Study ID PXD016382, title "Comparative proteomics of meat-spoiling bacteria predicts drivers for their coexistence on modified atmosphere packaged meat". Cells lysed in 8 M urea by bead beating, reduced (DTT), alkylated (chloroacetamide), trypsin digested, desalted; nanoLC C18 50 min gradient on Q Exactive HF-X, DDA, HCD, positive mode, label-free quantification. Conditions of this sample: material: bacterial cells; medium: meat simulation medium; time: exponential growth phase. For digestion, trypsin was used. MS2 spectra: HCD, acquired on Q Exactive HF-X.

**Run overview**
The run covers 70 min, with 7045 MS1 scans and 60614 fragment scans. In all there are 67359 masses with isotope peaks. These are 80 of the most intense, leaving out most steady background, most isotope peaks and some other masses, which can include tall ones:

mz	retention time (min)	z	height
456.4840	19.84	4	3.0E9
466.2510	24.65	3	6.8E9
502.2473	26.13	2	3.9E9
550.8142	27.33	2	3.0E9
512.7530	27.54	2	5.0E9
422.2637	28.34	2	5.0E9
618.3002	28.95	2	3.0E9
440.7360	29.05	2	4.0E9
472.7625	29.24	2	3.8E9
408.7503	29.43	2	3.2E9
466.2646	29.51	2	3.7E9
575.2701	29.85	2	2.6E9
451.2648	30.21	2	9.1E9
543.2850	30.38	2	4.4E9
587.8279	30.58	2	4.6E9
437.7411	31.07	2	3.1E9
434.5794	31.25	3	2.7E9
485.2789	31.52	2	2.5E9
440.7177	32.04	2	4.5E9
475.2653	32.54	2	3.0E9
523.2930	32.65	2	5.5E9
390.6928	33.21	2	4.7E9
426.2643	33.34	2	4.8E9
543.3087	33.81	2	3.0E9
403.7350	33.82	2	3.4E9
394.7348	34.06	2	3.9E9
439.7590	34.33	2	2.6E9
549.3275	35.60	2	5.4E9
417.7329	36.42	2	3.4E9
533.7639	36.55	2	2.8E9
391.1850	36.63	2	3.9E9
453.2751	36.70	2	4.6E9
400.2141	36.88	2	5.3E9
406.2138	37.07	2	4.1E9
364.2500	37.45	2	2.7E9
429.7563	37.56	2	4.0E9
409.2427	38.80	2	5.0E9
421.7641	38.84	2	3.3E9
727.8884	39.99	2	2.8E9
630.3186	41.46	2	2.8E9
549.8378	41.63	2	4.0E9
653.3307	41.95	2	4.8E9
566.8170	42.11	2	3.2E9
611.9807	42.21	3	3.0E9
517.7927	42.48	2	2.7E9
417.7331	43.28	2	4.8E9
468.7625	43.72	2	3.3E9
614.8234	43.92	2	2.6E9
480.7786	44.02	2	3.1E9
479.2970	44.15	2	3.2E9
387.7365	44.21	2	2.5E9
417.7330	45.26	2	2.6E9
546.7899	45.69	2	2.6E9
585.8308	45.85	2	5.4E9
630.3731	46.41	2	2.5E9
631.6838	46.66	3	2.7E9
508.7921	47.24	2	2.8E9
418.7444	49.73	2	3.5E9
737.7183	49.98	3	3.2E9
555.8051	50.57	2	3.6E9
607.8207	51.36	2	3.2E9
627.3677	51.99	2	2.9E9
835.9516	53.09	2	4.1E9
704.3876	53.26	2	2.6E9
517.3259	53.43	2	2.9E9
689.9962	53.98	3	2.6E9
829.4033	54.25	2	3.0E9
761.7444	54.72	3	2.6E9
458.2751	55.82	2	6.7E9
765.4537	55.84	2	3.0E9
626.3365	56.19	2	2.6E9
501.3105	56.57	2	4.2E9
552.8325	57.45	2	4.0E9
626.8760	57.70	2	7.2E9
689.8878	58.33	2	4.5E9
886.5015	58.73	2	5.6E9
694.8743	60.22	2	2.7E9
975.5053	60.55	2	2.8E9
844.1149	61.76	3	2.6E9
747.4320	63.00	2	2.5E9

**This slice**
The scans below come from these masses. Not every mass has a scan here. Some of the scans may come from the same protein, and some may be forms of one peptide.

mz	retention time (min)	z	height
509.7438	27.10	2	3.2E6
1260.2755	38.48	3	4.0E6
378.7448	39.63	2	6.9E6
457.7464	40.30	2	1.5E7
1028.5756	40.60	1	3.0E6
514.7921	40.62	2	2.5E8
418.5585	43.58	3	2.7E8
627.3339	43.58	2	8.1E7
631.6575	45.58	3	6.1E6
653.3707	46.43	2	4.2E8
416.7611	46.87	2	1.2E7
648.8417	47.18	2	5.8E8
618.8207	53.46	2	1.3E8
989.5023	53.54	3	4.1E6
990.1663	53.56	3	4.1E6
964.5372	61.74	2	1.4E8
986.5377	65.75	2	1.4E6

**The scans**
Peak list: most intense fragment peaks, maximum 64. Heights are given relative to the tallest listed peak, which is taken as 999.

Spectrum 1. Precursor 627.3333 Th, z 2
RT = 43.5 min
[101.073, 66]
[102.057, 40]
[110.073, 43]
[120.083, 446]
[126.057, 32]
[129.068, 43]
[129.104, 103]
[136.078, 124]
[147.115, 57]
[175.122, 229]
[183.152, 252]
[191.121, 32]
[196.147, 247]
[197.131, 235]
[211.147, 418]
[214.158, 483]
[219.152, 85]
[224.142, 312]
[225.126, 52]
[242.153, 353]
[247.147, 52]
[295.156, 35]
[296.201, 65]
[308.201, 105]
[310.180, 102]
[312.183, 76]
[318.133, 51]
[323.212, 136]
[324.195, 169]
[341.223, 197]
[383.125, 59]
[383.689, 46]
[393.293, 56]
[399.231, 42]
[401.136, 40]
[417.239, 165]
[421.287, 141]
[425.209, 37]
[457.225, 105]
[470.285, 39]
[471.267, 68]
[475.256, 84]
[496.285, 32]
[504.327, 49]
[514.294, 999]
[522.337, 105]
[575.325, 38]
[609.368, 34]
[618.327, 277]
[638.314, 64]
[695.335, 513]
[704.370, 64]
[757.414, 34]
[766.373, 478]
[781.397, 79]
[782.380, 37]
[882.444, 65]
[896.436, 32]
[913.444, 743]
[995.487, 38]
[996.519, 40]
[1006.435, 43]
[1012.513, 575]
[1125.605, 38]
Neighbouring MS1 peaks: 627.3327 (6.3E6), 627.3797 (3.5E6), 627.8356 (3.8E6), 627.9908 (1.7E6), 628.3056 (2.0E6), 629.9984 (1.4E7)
Suggested sequence: QLVFAGYYHR
Reliability: 99%
Competing matches: n/a
From: 6-phosphogluconolactonase (C122C_0297, A0A9Q3SXU9)
Fragment matches: y1 (175.122) | y2 (312.183) | y4 (638.314) | y5 (695.335) | y6 (766.373) | y6(2+) (383.689) | y7 (913.444) | y7(2+) (457.225) | y8 (1012.513) | y9 (1125.605) | b2 (242.153) | b3 (341.223) | y2-NH3 (295.156) | y8-NH3 (995.487) | b2-H2O (224.142) | b2-NH3 (225.126) | b3-H2O (323.212) | b3-NH3 (324.195) | b4-H2O (470.285) | b4-NH3 (471.267) | a1 (101.073) | a2 (214.158) | p-H2O(2+) (618.327) | internal AG (129.068) | internal VF-CO (219.152) | internal VF (247.147) | imm H (110.073) | imm F (120.083) | imm Y (136.078)

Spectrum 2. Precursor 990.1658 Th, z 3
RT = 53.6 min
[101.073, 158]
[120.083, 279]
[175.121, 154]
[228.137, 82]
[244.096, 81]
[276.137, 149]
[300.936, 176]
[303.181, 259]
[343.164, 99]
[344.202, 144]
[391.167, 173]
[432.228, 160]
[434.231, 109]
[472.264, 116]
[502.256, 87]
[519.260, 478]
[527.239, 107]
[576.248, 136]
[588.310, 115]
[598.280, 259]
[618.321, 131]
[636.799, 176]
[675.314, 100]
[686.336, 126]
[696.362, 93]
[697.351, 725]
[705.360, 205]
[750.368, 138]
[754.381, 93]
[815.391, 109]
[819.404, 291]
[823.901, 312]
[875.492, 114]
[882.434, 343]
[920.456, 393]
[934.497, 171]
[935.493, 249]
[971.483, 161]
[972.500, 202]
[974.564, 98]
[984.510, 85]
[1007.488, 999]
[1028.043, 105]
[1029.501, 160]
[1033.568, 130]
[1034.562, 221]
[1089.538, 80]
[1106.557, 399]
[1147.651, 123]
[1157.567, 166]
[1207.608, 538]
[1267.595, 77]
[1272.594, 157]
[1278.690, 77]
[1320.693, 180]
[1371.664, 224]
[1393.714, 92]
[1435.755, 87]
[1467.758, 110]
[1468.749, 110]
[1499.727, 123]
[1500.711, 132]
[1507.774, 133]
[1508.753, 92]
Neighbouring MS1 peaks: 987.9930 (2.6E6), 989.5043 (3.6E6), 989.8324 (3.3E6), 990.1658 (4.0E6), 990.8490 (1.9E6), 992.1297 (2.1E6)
Suggested sequence: HFNQAVGQFQDVQFLTVSTNSVSEQR at M+2
Reliability: 99%
Competing matches: n/a
From: Thiol peroxidase (tpx, A0A9Q3XS75)
Fragment matches: y1 (175.121) | y2 (303.181) | y3 (432.228) | y4 (519.260) | y6 (705.360) | y7 (819.404) | y8 (920.456) | y9 (1007.488) | y10 (1106.557) | y11 (1207.608) | y12 (1320.693) | y13 (1467.758) | b4 (527.239) | b5 (598.280) | b6 (697.351) | b7 (754.381) | b8 (882.434) | b9 (1029.501) | b10 (1157.567) | b11 (1272.594) | b11(2+) (636.799) | b12 (1371.664) | b12(2+) (686.336) | b13 (1499.727) | b13(2+) (750.368) | b14(2+) (823.901) | y10-NH3 (1089.538) | b14-NH3(2+) (815.391) | internal VQ (228.137) | internal QD (244.096) | internal QF (276.137) | internal QDV (343.164) | internal FQD (391.167) | imm Q (101.073) | imm F (120.083) | y13 iso1 (1468.749)

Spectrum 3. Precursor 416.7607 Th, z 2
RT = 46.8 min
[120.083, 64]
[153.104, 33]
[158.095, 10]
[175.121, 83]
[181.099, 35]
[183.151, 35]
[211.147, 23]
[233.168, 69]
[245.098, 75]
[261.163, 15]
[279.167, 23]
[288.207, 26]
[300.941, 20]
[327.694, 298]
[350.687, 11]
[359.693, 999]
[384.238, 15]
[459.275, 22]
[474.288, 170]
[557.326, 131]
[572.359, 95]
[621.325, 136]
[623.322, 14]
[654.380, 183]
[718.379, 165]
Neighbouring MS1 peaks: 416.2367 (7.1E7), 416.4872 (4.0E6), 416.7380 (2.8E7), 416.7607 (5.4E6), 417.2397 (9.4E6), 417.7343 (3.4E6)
Suggested sequence: FILNVAR
Reliability: 80%
Competing matches: FINGILR 10%
From: FIG000605: protein co-occurring with transport systems (COG1739) (C122C_0190, A0A9Q3XSG8), if the peptide is right
Fragment matches for the first candidate: y1 (175.121) | y4 (459.275) | y5 (572.359) | b2 (261.163) | y1-NH3 (158.095) | a2 (233.168) | imm F (120.083)

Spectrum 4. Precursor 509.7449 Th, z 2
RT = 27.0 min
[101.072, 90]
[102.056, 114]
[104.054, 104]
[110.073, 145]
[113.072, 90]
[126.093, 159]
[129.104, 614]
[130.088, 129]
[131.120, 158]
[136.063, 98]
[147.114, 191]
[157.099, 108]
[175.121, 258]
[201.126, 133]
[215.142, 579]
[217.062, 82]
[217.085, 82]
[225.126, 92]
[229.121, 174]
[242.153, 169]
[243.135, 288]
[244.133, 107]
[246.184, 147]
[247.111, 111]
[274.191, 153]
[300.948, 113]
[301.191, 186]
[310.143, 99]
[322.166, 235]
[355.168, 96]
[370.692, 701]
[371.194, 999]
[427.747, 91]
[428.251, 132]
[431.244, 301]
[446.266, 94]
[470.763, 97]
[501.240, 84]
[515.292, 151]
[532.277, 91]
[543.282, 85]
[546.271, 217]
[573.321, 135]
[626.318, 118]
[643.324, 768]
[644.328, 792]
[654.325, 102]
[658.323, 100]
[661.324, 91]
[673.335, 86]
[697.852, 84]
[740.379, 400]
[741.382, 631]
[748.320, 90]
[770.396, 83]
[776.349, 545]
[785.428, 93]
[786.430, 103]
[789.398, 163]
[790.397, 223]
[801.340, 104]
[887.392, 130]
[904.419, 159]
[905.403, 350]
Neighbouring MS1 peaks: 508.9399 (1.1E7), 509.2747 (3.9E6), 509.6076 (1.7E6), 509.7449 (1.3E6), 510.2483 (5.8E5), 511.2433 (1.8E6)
Suggested sequence: LEDENGDKV
Reliability: 80%
Competing matches: n/a
From: Thiol peroxidase (tpx, A0A9Q3XS75), if the peptide is right
Fragment matches: y2 (246.184) | y5 (532.277) | y6 (661.324) | y7 (776.349) | y8 (905.403) | b2 (243.135) | y8-H2O (887.392) | b2-H2O (225.126) | a2 (215.142) | imm E (102.056)

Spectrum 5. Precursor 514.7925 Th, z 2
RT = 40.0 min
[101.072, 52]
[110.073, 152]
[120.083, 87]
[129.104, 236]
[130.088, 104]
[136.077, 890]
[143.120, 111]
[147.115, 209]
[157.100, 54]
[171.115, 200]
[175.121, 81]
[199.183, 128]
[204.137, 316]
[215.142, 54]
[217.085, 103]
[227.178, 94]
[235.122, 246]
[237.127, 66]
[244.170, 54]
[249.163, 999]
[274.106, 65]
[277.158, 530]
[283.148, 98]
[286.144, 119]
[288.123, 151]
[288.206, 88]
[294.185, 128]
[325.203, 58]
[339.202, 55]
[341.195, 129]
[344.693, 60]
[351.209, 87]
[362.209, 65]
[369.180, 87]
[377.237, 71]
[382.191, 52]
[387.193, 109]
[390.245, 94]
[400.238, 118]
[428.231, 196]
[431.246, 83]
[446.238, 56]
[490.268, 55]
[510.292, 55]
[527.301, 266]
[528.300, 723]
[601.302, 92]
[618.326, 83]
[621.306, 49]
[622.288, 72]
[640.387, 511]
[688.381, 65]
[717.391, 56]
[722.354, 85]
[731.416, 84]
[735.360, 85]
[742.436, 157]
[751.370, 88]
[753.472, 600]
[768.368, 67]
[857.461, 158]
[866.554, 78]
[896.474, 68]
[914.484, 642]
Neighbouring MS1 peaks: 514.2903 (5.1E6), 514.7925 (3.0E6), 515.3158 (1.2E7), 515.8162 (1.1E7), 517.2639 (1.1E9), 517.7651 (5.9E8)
Suggested sequence: IGDTLPHFK at M+1
Reliability: 99%
Competing matches: n/a
From: Thiol peroxidase (tpx, A0A9Q3XS75)
Fragment matches: y1 (147.115) | y2 (294.185) | y3 (431.246) | y4 (528.300) | y6 (742.436) | y7 (857.461) | y8 (914.484) | b2 (171.115) | b3 (286.144) | b4 (387.193) | y1-H2O (129.104) | y1-NH3 (130.088) | y2-NH3 (277.158) | y4-H2O (510.292) | y8-H2O (896.474) | b4-H2O (369.180) | a2 (143.120) | internal GDT (274.106) | internal PHF (382.191) | imm H (110.073) | imm F (120.083)

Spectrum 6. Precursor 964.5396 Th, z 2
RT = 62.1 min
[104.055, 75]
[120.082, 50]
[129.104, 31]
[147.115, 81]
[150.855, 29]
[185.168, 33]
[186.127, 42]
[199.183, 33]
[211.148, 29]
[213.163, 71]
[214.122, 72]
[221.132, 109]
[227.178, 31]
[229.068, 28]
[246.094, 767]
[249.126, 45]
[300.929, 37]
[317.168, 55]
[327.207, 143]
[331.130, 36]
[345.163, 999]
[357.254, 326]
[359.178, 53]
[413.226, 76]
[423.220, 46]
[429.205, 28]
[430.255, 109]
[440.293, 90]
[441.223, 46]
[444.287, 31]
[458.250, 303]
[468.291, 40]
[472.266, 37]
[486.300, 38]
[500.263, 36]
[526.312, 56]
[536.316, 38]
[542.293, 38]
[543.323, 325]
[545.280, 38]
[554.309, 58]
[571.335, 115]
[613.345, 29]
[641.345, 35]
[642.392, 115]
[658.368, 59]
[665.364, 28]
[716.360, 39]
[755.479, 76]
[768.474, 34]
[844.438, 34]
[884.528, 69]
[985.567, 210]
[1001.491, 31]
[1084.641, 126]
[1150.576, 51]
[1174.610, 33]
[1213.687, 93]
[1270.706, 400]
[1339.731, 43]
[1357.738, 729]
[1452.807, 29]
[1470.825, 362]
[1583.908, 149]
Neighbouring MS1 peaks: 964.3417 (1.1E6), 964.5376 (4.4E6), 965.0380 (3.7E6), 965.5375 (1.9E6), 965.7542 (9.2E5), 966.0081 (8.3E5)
Suggested sequence: MNVLLSGEVTELVGEPLK
Reliability: 99%
Competing matches: n/a
From: Thiol peroxidase (tpx, A0A9Q3XS75)
Fragment matches: y1 (147.115) | y3 (357.254) | y4 (486.300) | y5 (543.323) | y6 (642.392) | y7 (755.479) | y8 (884.528) | y9 (985.567) | y10 (1084.641) | y11 (1213.687) | y12 (1270.706) | y13 (1357.738) | y14 (1470.825) | y15 (1583.908) | b2 (246.094) | b3 (345.163) | b4 (458.250) | b5 (571.335) | b6 (658.368) | b8 (844.438) | y1-H2O (129.104) | y4-H2O (468.291) | y13-H2O (1339.731) | y14-H2O (1452.807) | b2-NH3 (229.068) | b4-NH3 (441.223) | b5-NH3 (554.309) | b6-NH3 (641.345) | a3 (317.168) | a4 (430.255) | internal VL-CO (185.168) | internal NV-CO (186.127) | internal LL-CO (199.183) | internal PL (211.148) | internal VL (213.163) | internal NV (214.122) | internal LL (227.178) | internal NVL (327.207) | internal NVLL (440.293) | imm M (104.055)

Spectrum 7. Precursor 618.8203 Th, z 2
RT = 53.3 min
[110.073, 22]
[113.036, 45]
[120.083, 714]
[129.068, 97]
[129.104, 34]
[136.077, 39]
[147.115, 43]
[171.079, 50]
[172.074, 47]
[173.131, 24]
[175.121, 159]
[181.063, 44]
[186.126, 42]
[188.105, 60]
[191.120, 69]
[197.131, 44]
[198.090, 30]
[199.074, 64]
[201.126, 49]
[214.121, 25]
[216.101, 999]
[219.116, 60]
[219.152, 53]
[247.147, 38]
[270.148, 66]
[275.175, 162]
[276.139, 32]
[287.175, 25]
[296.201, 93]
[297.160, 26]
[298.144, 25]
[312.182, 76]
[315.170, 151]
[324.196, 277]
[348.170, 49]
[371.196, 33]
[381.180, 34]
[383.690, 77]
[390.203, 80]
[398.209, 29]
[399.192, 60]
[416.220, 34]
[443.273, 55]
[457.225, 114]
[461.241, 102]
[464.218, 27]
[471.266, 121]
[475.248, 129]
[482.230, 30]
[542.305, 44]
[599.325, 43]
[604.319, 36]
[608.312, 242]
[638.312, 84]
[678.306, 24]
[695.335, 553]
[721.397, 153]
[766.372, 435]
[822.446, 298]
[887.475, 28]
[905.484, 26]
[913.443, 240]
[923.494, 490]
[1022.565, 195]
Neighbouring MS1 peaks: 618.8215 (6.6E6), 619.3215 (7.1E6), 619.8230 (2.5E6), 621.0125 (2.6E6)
Against scan 1, the neutral mass is about 17.03 Da lighter. Shared peaks include that scan's y1, y2, y4, y5, y6, y6(2+), y7 and y7(2+). Moved by the same mass: that scan's b3 to 324.196.
Suggested sequence: (pyro)-QLVFAGYYHR
Reliability: 99%
Competing matches: n/a
From: 6-phosphogluconolactonase (C122C_0297, A0A9Q3SXU9)
Fragment matches: y1 (175.121) | y2 (312.182) | y3 (475.248) | y4 (638.312) | y5 (695.335) | y5(2+) (348.170) | y6 (766.372) | y6(2+) (383.690) | y7 (913.443) | y7(2+) (457.225) | b3 (324.196) | b4 (471.266) | b5 (542.305) | b6 (599.325) | y5-NH3 (678.306) | a2 (197.131) | a3 (296.201) | a4 (443.273) | internal AG (129.068) | internal FA-CO (191.120) | internal FA (219.116) | internal VF-CO (219.152) | internal VF (247.147) | internal FAG (276.139) | imm H (110.073) | imm F (120.083) | imm Y (136.077)

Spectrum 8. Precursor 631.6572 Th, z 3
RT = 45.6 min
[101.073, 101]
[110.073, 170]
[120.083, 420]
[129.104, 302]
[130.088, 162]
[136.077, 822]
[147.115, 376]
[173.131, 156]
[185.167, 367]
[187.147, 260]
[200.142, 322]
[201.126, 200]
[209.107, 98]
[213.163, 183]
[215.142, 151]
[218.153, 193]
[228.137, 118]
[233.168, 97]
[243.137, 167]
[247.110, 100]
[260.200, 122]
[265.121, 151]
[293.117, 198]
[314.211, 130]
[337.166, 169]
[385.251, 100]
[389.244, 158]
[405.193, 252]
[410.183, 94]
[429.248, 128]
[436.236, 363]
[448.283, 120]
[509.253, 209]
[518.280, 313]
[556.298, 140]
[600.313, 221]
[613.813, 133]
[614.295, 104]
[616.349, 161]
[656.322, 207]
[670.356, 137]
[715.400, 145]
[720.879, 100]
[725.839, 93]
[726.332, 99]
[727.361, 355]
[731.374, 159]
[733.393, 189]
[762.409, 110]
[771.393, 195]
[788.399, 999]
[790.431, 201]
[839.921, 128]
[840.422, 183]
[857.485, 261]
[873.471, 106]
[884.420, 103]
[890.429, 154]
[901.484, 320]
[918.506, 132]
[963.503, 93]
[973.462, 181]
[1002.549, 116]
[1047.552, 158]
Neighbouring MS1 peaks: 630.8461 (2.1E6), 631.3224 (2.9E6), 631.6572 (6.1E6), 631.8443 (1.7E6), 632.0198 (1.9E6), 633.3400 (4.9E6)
Suggested sequence: ASHNVFAYTLGDNNQIK at M+1
Reliability: 99%
Competing matches: n/a
From: FIG000605: protein co-occurring with transport systems (COG1739) (C122C_0190, A0A9Q3XSG8)
Fragment matches: y1 (147.115) | y2 (260.200) | y5 (616.349) | y6 (731.374) | y7 (788.399) | y8 (901.484) | b4 (410.183) | b5 (509.253) | b6 (656.322) | b7 (727.361) | b8 (890.429) | y1-H2O (129.104) | y1-NH3 (130.088) | b9-H2O (973.462) | imm Q (101.073) | imm H (110.073) | imm F (120.083) | imm Y (136.077)

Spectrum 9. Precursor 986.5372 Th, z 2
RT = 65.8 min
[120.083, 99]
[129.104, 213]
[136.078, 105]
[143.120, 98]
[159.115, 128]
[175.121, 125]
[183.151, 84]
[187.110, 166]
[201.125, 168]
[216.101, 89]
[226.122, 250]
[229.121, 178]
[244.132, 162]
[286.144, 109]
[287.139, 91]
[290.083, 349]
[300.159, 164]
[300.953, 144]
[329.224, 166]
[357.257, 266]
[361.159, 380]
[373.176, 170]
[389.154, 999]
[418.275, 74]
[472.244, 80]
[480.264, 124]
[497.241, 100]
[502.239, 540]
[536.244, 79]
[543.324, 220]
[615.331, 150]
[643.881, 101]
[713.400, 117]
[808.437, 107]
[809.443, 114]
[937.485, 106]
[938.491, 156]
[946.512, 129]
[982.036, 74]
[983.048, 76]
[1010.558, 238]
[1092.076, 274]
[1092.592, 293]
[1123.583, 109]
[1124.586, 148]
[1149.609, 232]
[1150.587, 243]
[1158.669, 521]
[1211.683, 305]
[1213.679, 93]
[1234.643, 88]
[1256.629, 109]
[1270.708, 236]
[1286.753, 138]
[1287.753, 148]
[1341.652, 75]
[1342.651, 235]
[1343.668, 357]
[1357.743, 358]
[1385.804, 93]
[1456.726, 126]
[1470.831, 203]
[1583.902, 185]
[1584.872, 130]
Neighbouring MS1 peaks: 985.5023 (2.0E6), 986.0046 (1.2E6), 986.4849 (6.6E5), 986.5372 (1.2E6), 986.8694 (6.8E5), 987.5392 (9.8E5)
Suggested sequence: (fo)-M(ox)NVLLSGEVTELVGEPLK
Reliability: 40%
Competing matches: n/a
From: Thiol peroxidase (tpx, A0A9Q3XS75), if the peptide is right
Fragment matches: y3 (357.257) | y5 (543.324) | y11 (1213.679) | y12 (1270.708) | y13 (1357.743) | y14 (1470.831) | y15 (1583.902) | b2 (290.083) | b3 (389.154) | b4 (502.239) | b5 (615.331) | y1-H2O (129.104) | a3 (361.159) | internal GEV (286.144) | internal SGEV (373.176)

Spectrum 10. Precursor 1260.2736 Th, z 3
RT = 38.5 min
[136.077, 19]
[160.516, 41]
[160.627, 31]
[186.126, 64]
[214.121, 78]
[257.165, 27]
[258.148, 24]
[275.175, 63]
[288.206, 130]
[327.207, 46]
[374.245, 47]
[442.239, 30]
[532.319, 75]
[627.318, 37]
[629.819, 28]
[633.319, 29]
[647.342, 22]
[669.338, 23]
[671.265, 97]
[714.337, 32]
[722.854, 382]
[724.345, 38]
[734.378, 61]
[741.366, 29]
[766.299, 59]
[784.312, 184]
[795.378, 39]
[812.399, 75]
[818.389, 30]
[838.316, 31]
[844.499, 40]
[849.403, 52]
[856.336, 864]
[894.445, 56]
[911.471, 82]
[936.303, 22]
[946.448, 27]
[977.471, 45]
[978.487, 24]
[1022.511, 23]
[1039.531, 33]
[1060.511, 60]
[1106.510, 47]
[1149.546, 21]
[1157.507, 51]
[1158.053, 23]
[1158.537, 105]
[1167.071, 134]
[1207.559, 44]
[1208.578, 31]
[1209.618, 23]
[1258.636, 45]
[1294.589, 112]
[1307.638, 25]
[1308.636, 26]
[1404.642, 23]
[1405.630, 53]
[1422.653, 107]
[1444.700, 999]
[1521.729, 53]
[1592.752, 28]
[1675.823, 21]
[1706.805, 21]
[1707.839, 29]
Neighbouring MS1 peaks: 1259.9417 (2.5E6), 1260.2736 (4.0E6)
Suggested sequence: no peptide assigned

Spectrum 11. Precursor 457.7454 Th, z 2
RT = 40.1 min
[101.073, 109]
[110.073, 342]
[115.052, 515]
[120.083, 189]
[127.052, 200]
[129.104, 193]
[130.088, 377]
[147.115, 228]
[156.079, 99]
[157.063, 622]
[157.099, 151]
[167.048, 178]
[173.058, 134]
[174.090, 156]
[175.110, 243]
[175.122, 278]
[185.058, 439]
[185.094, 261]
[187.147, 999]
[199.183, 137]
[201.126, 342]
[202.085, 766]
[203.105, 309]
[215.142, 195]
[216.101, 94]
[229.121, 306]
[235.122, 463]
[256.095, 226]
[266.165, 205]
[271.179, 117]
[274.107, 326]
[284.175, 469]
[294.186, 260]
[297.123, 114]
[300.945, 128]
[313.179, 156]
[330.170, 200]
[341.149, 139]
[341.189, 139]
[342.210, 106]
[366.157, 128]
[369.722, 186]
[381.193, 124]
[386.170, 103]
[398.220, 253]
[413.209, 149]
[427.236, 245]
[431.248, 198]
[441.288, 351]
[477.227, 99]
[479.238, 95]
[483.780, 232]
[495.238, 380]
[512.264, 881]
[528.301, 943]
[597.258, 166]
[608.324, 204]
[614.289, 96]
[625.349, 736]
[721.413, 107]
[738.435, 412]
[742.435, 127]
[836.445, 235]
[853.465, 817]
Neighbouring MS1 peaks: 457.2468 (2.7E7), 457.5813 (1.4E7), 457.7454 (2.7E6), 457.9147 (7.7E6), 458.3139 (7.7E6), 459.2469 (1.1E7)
Suggested sequence: GDTLPHFK
Reliability: 99%
Competing matches: n/a
From: Thiol peroxidase (tpx, A0A9Q3XS75)
Fragment matches: y1 (147.115) | y2 (294.186) | y3 (431.248) | y4 (528.301) | y6 (742.435) | b2 (173.058) | b3 (274.107) | y1-H2O (129.104) | y1-NH3 (130.088) | b3-H2O (256.095) | imm H (110.073) | imm F (120.083)

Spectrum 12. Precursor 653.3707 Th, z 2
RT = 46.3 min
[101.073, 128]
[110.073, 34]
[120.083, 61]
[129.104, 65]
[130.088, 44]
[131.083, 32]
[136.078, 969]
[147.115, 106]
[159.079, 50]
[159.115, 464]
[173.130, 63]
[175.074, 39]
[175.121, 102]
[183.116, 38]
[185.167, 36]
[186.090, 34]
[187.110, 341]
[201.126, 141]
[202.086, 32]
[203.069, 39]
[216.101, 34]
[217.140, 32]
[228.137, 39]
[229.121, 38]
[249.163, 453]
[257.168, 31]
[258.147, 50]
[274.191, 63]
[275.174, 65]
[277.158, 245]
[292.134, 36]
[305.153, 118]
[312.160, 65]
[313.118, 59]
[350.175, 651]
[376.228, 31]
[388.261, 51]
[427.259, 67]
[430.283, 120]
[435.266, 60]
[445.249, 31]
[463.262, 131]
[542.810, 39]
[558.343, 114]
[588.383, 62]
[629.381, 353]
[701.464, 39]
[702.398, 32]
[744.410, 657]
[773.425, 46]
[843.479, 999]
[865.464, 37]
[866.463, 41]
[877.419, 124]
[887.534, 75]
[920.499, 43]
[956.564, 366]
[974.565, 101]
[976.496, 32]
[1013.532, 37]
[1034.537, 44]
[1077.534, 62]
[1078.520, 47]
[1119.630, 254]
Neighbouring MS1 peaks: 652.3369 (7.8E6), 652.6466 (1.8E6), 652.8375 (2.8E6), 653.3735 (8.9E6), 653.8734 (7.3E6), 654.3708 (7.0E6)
Suggested sequence: SVYIVDAQGVVR
Reliability: 99%
Competing matches: n/a
From: Thiol peroxidase (tpx, A0A9Q3XS75)
Fragment matches: y1 (175.121) | y2 (274.191) | y4 (430.283) | y5 (558.343) | y6 (629.381) | y7 (744.410) | y8 (843.479) | y9 (956.564) | y10 (1119.630) | b2 (187.110) | b3 (350.175) | b4 (463.262) | y2-NH3 (257.168) | b4-H2O (445.249) | a2 (159.115) | a4 (435.266) | internal QG (186.090) | internal YI-CO (249.163) | internal YI (277.158) | internal VYI (376.228) | imm Q (101.073) | imm Y (136.078)
Probable co-eluting peptide: DSQSGELSLLQK, 2+, precursor 652.85. Ions: y1 (147.115) | b2 (203.069) | y2 (275.174) | y3 (388.261) | y5 (588.383) | y6 (701.464) | y8 (887.534) | y9 (974.565)

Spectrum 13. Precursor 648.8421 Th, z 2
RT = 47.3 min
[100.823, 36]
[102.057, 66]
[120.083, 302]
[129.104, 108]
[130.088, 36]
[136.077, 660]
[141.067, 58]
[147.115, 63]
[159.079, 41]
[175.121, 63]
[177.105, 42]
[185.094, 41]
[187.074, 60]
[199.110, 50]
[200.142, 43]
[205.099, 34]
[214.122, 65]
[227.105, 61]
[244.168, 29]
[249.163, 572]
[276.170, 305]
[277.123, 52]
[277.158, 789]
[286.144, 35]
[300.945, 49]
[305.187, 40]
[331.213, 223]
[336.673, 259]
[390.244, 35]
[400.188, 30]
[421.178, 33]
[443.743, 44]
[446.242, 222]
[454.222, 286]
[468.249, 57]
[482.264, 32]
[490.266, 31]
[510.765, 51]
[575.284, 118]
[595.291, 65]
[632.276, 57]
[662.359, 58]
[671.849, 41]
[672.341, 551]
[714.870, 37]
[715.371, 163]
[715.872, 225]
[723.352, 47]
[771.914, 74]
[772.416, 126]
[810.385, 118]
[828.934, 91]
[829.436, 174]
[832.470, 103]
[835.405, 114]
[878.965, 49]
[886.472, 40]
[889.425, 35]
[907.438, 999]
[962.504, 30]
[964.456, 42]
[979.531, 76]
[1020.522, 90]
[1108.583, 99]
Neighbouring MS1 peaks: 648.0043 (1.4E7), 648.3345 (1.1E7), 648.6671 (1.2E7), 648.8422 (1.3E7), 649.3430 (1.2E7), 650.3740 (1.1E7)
Suggested sequence: LYIPSQGFDTR
Reliability: 99%
Competing matches: n/a
From: Thiol peroxidase (tpx, A0A9Q3XS75)
Fragment matches: y1 (175.121) | y2 (276.170) | y5 (595.291) | y6 (723.352) | y7 (810.385) | y8 (907.438) | y8(2+) (454.222) | y9 (1020.522) | y9(2+) (510.765) | b2 (277.158) | b3 (390.244) | y8-H2O (889.425) | a2 (249.163) | internal GF-CO (177.105) | internal PS (185.094) | internal GF (205.099) | internal GFDT (421.178) | internal PSQGFD (632.276) | imm F (120.083) | imm Y (136.077)
Probable co-eluting peptide: ADVNISIRPFGSSEYGTK, 3+, precursor 647.67. Ions: y1 (147.115) | b2 (187.074) | b3 (286.144) | y3 (305.187) | b4 (400.188) | y4 (468.249)

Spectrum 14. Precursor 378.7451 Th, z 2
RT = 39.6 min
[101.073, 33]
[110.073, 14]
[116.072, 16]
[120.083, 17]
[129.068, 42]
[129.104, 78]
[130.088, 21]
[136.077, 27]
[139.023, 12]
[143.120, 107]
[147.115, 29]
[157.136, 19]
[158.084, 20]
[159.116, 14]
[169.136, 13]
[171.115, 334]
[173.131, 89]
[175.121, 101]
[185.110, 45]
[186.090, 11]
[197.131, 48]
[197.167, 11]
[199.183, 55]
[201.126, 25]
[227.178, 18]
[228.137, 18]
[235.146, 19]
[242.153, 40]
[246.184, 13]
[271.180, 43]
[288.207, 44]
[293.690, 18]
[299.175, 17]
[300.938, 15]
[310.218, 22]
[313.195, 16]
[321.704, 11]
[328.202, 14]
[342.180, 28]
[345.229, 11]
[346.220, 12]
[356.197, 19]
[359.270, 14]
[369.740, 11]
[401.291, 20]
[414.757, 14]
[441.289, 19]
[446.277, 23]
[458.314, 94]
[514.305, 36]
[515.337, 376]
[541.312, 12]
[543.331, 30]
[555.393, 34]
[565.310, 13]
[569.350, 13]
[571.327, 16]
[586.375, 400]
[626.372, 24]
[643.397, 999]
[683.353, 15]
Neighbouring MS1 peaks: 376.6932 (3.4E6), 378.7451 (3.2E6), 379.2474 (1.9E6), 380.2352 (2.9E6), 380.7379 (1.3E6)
Suggested sequence: LGAGGLIR
Reliability: 99%
Competing matches: n/a
From: FIG000605: protein co-occurring with transport systems (COG1739) (C122C_0190, A0A9Q3XSG8)
Fragment matches: y1 (175.121) | y2 (288.207) | y3 (401.291) | y4 (458.314) | y5 (515.337) | y6 (586.375) | y6(2+) (293.690) | y7 (643.397) | b2 (171.115) | b3 (242.153) | b4 (299.175) | b5 (356.197) | y2-NH3 (271.180) | y4-NH3 (441.289) | y6-NH3 (569.350) | y7-NH3 (626.372) | a2 (143.120) | a5 (328.202) | p-H2O(2+) (369.740) | internal GA-CO (101.073) | internal GA (129.068) | internal GAG (186.090) | internal LI-CO (199.183) | internal LI (227.178) | internal GGL (228.137)

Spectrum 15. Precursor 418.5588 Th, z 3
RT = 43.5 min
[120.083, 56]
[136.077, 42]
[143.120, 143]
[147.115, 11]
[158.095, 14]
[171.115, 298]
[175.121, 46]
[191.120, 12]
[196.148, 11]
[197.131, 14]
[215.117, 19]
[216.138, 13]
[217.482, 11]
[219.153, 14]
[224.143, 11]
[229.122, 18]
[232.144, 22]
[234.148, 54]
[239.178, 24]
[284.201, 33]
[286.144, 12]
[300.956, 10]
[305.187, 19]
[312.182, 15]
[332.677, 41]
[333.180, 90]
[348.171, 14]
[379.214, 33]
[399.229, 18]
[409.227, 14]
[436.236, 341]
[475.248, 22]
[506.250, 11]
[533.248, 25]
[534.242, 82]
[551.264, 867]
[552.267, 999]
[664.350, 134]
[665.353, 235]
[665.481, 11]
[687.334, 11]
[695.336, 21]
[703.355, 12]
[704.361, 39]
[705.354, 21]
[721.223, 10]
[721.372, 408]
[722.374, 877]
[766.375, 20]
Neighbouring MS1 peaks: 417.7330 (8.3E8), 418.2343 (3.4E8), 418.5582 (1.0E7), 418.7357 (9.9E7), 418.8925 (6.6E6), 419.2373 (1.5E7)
The same neutral mass as scan 1, at another charge and at about the same time. Shared peaks include scan 1's y1, y2, y5 and y6.
Suggested sequence: QLVFAGYYHR
Reliability: 90%
Competing matches: n/a
From: 6-phosphogluconolactonase (C122C_0297, A0A9Q3SXU9)
Fragment matches: y1 (175.121) | y2 (312.182) | y3 (475.248) | y5 (695.336) | y5(2+) (348.171) | y6 (766.375) | y1-NH3 (158.095) | b2-H2O (224.143) | imm F (120.083) | imm Y (136.077)

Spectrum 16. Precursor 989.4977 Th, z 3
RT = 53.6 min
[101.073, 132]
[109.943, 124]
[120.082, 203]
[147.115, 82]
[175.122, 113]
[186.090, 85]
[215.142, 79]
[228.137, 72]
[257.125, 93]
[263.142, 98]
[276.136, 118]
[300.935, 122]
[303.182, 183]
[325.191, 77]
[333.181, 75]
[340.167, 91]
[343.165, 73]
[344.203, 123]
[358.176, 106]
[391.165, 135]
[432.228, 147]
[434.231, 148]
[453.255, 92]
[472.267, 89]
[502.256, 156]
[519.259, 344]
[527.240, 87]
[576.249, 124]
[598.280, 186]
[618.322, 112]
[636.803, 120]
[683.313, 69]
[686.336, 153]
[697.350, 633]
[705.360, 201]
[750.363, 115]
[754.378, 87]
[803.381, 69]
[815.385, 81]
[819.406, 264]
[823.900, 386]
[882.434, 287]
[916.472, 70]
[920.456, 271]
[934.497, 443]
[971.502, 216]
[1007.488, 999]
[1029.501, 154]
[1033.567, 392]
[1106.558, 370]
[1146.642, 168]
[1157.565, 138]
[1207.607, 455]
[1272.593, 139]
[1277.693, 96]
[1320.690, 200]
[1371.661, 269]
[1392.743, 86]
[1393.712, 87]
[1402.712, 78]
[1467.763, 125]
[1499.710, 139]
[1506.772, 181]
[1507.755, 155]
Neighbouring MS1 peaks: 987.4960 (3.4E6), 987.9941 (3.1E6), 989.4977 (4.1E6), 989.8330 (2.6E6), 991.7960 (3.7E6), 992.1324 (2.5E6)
Suggested sequence: HFNQAVGQFQDVQFLTVSTNSVSEQR
Reliability: 99%
Competing matches: n/a
From: Thiol peroxidase (tpx, A0A9Q3XS75)
Fragment matches: y1 (175.122) | y2 (303.182) | y3 (432.228) | y4 (519.259) | y5 (618.322) | y6 (705.360) | y7 (819.406) | y8 (920.456) | y9 (1007.488) | y10 (1106.558) | y11 (1207.607) | y12 (1320.690) | y13 (1467.763) | b4 (527.240) | b5 (598.280) | b6 (697.350) | b7 (754.378) | b8 (882.434) | b9 (1029.501) | b10 (1157.565) | b11 (1272.593) | b11(2+) (636.803) | b12 (1371.661) | b12(2+) (686.336) | b13 (1499.710) | b13(2+) (750.363) | b14(2+) (823.900) | b14-NH3(2+) (815.385) | b17-H2O(2+) (971.502) | internal GQ (186.090) | internal LT (215.142) | internal VQ (228.137) | internal QF (276.136) | internal QDV (343.165) | internal FQD (391.165) | imm Q (101.073) | imm F (120.082)

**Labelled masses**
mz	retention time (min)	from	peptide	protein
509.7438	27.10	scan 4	LEDENGDKV (uncertain)	tpx, if the peptide is right
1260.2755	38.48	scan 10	unknown	-
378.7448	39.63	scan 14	LGAGGLIR	FIG000605: protein co-occurring with transport systems (COG1739) (A0A9Q3XSG8)
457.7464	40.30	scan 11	GDTLPHFK	tpx
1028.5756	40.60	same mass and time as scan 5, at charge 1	IGDTLPHFK at M+1	tpx
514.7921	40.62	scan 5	IGDTLPHFK at M+1	tpx
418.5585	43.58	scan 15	QLVFAGYYHR	6-phosphogluconolactonase (A0A9Q3SXU9)
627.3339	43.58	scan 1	QLVFAGYYHR	6-phosphogluconolactonase (A0A9Q3SXU9)
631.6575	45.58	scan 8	ASHNVFAYTLGDNNQIK at M+1	FIG000605: protein co-occurring with transport systems (COG1739) (A0A9Q3XSG8)
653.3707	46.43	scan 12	SVYIVDAQGVVR	tpx
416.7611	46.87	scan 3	FILNVAR (uncertain)	FIG000605: protein co-occurring with transport systems (COG1739) (A0A9Q3XSG8), if the peptide is right
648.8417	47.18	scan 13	LYIPSQGFDTR	tpx
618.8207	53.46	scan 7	(pyro)-QLVFAGYYHR	6-phosphogluconolactonase (A0A9Q3SXU9)
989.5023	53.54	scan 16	HFNQAVGQFQDVQFLTVSTNSVSEQR	tpx
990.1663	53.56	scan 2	HFNQAVGQFQDVQFLTVSTNSVSEQR at M+2	tpx
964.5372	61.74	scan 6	MNVLLSGEVTELVGEPLK	tpx
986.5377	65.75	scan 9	(fo)-M(ox)NVLLSGEVTELVGEPLK (only a guess)	tpx, if the peptide is right

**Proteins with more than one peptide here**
- Scans 2, 5, 6, 11, 12, 13 and 16: 6 peptides of Thiol peroxidase (tpx, A0A9Q3XS75). These scans cover residues 1-27, 65-90 and 117-139 of its 165 residues. Scans 4 and 9 may belong here too.
- Scans 8 and 14: 2 peptides of FIG000605: protein co-occurring with transport systems (COG1739) (C122C_0190, A0A9Q3XSG8). These scans cover residues 50-66 and 107-114 of its 211 residues. Scan 3 may belong here too.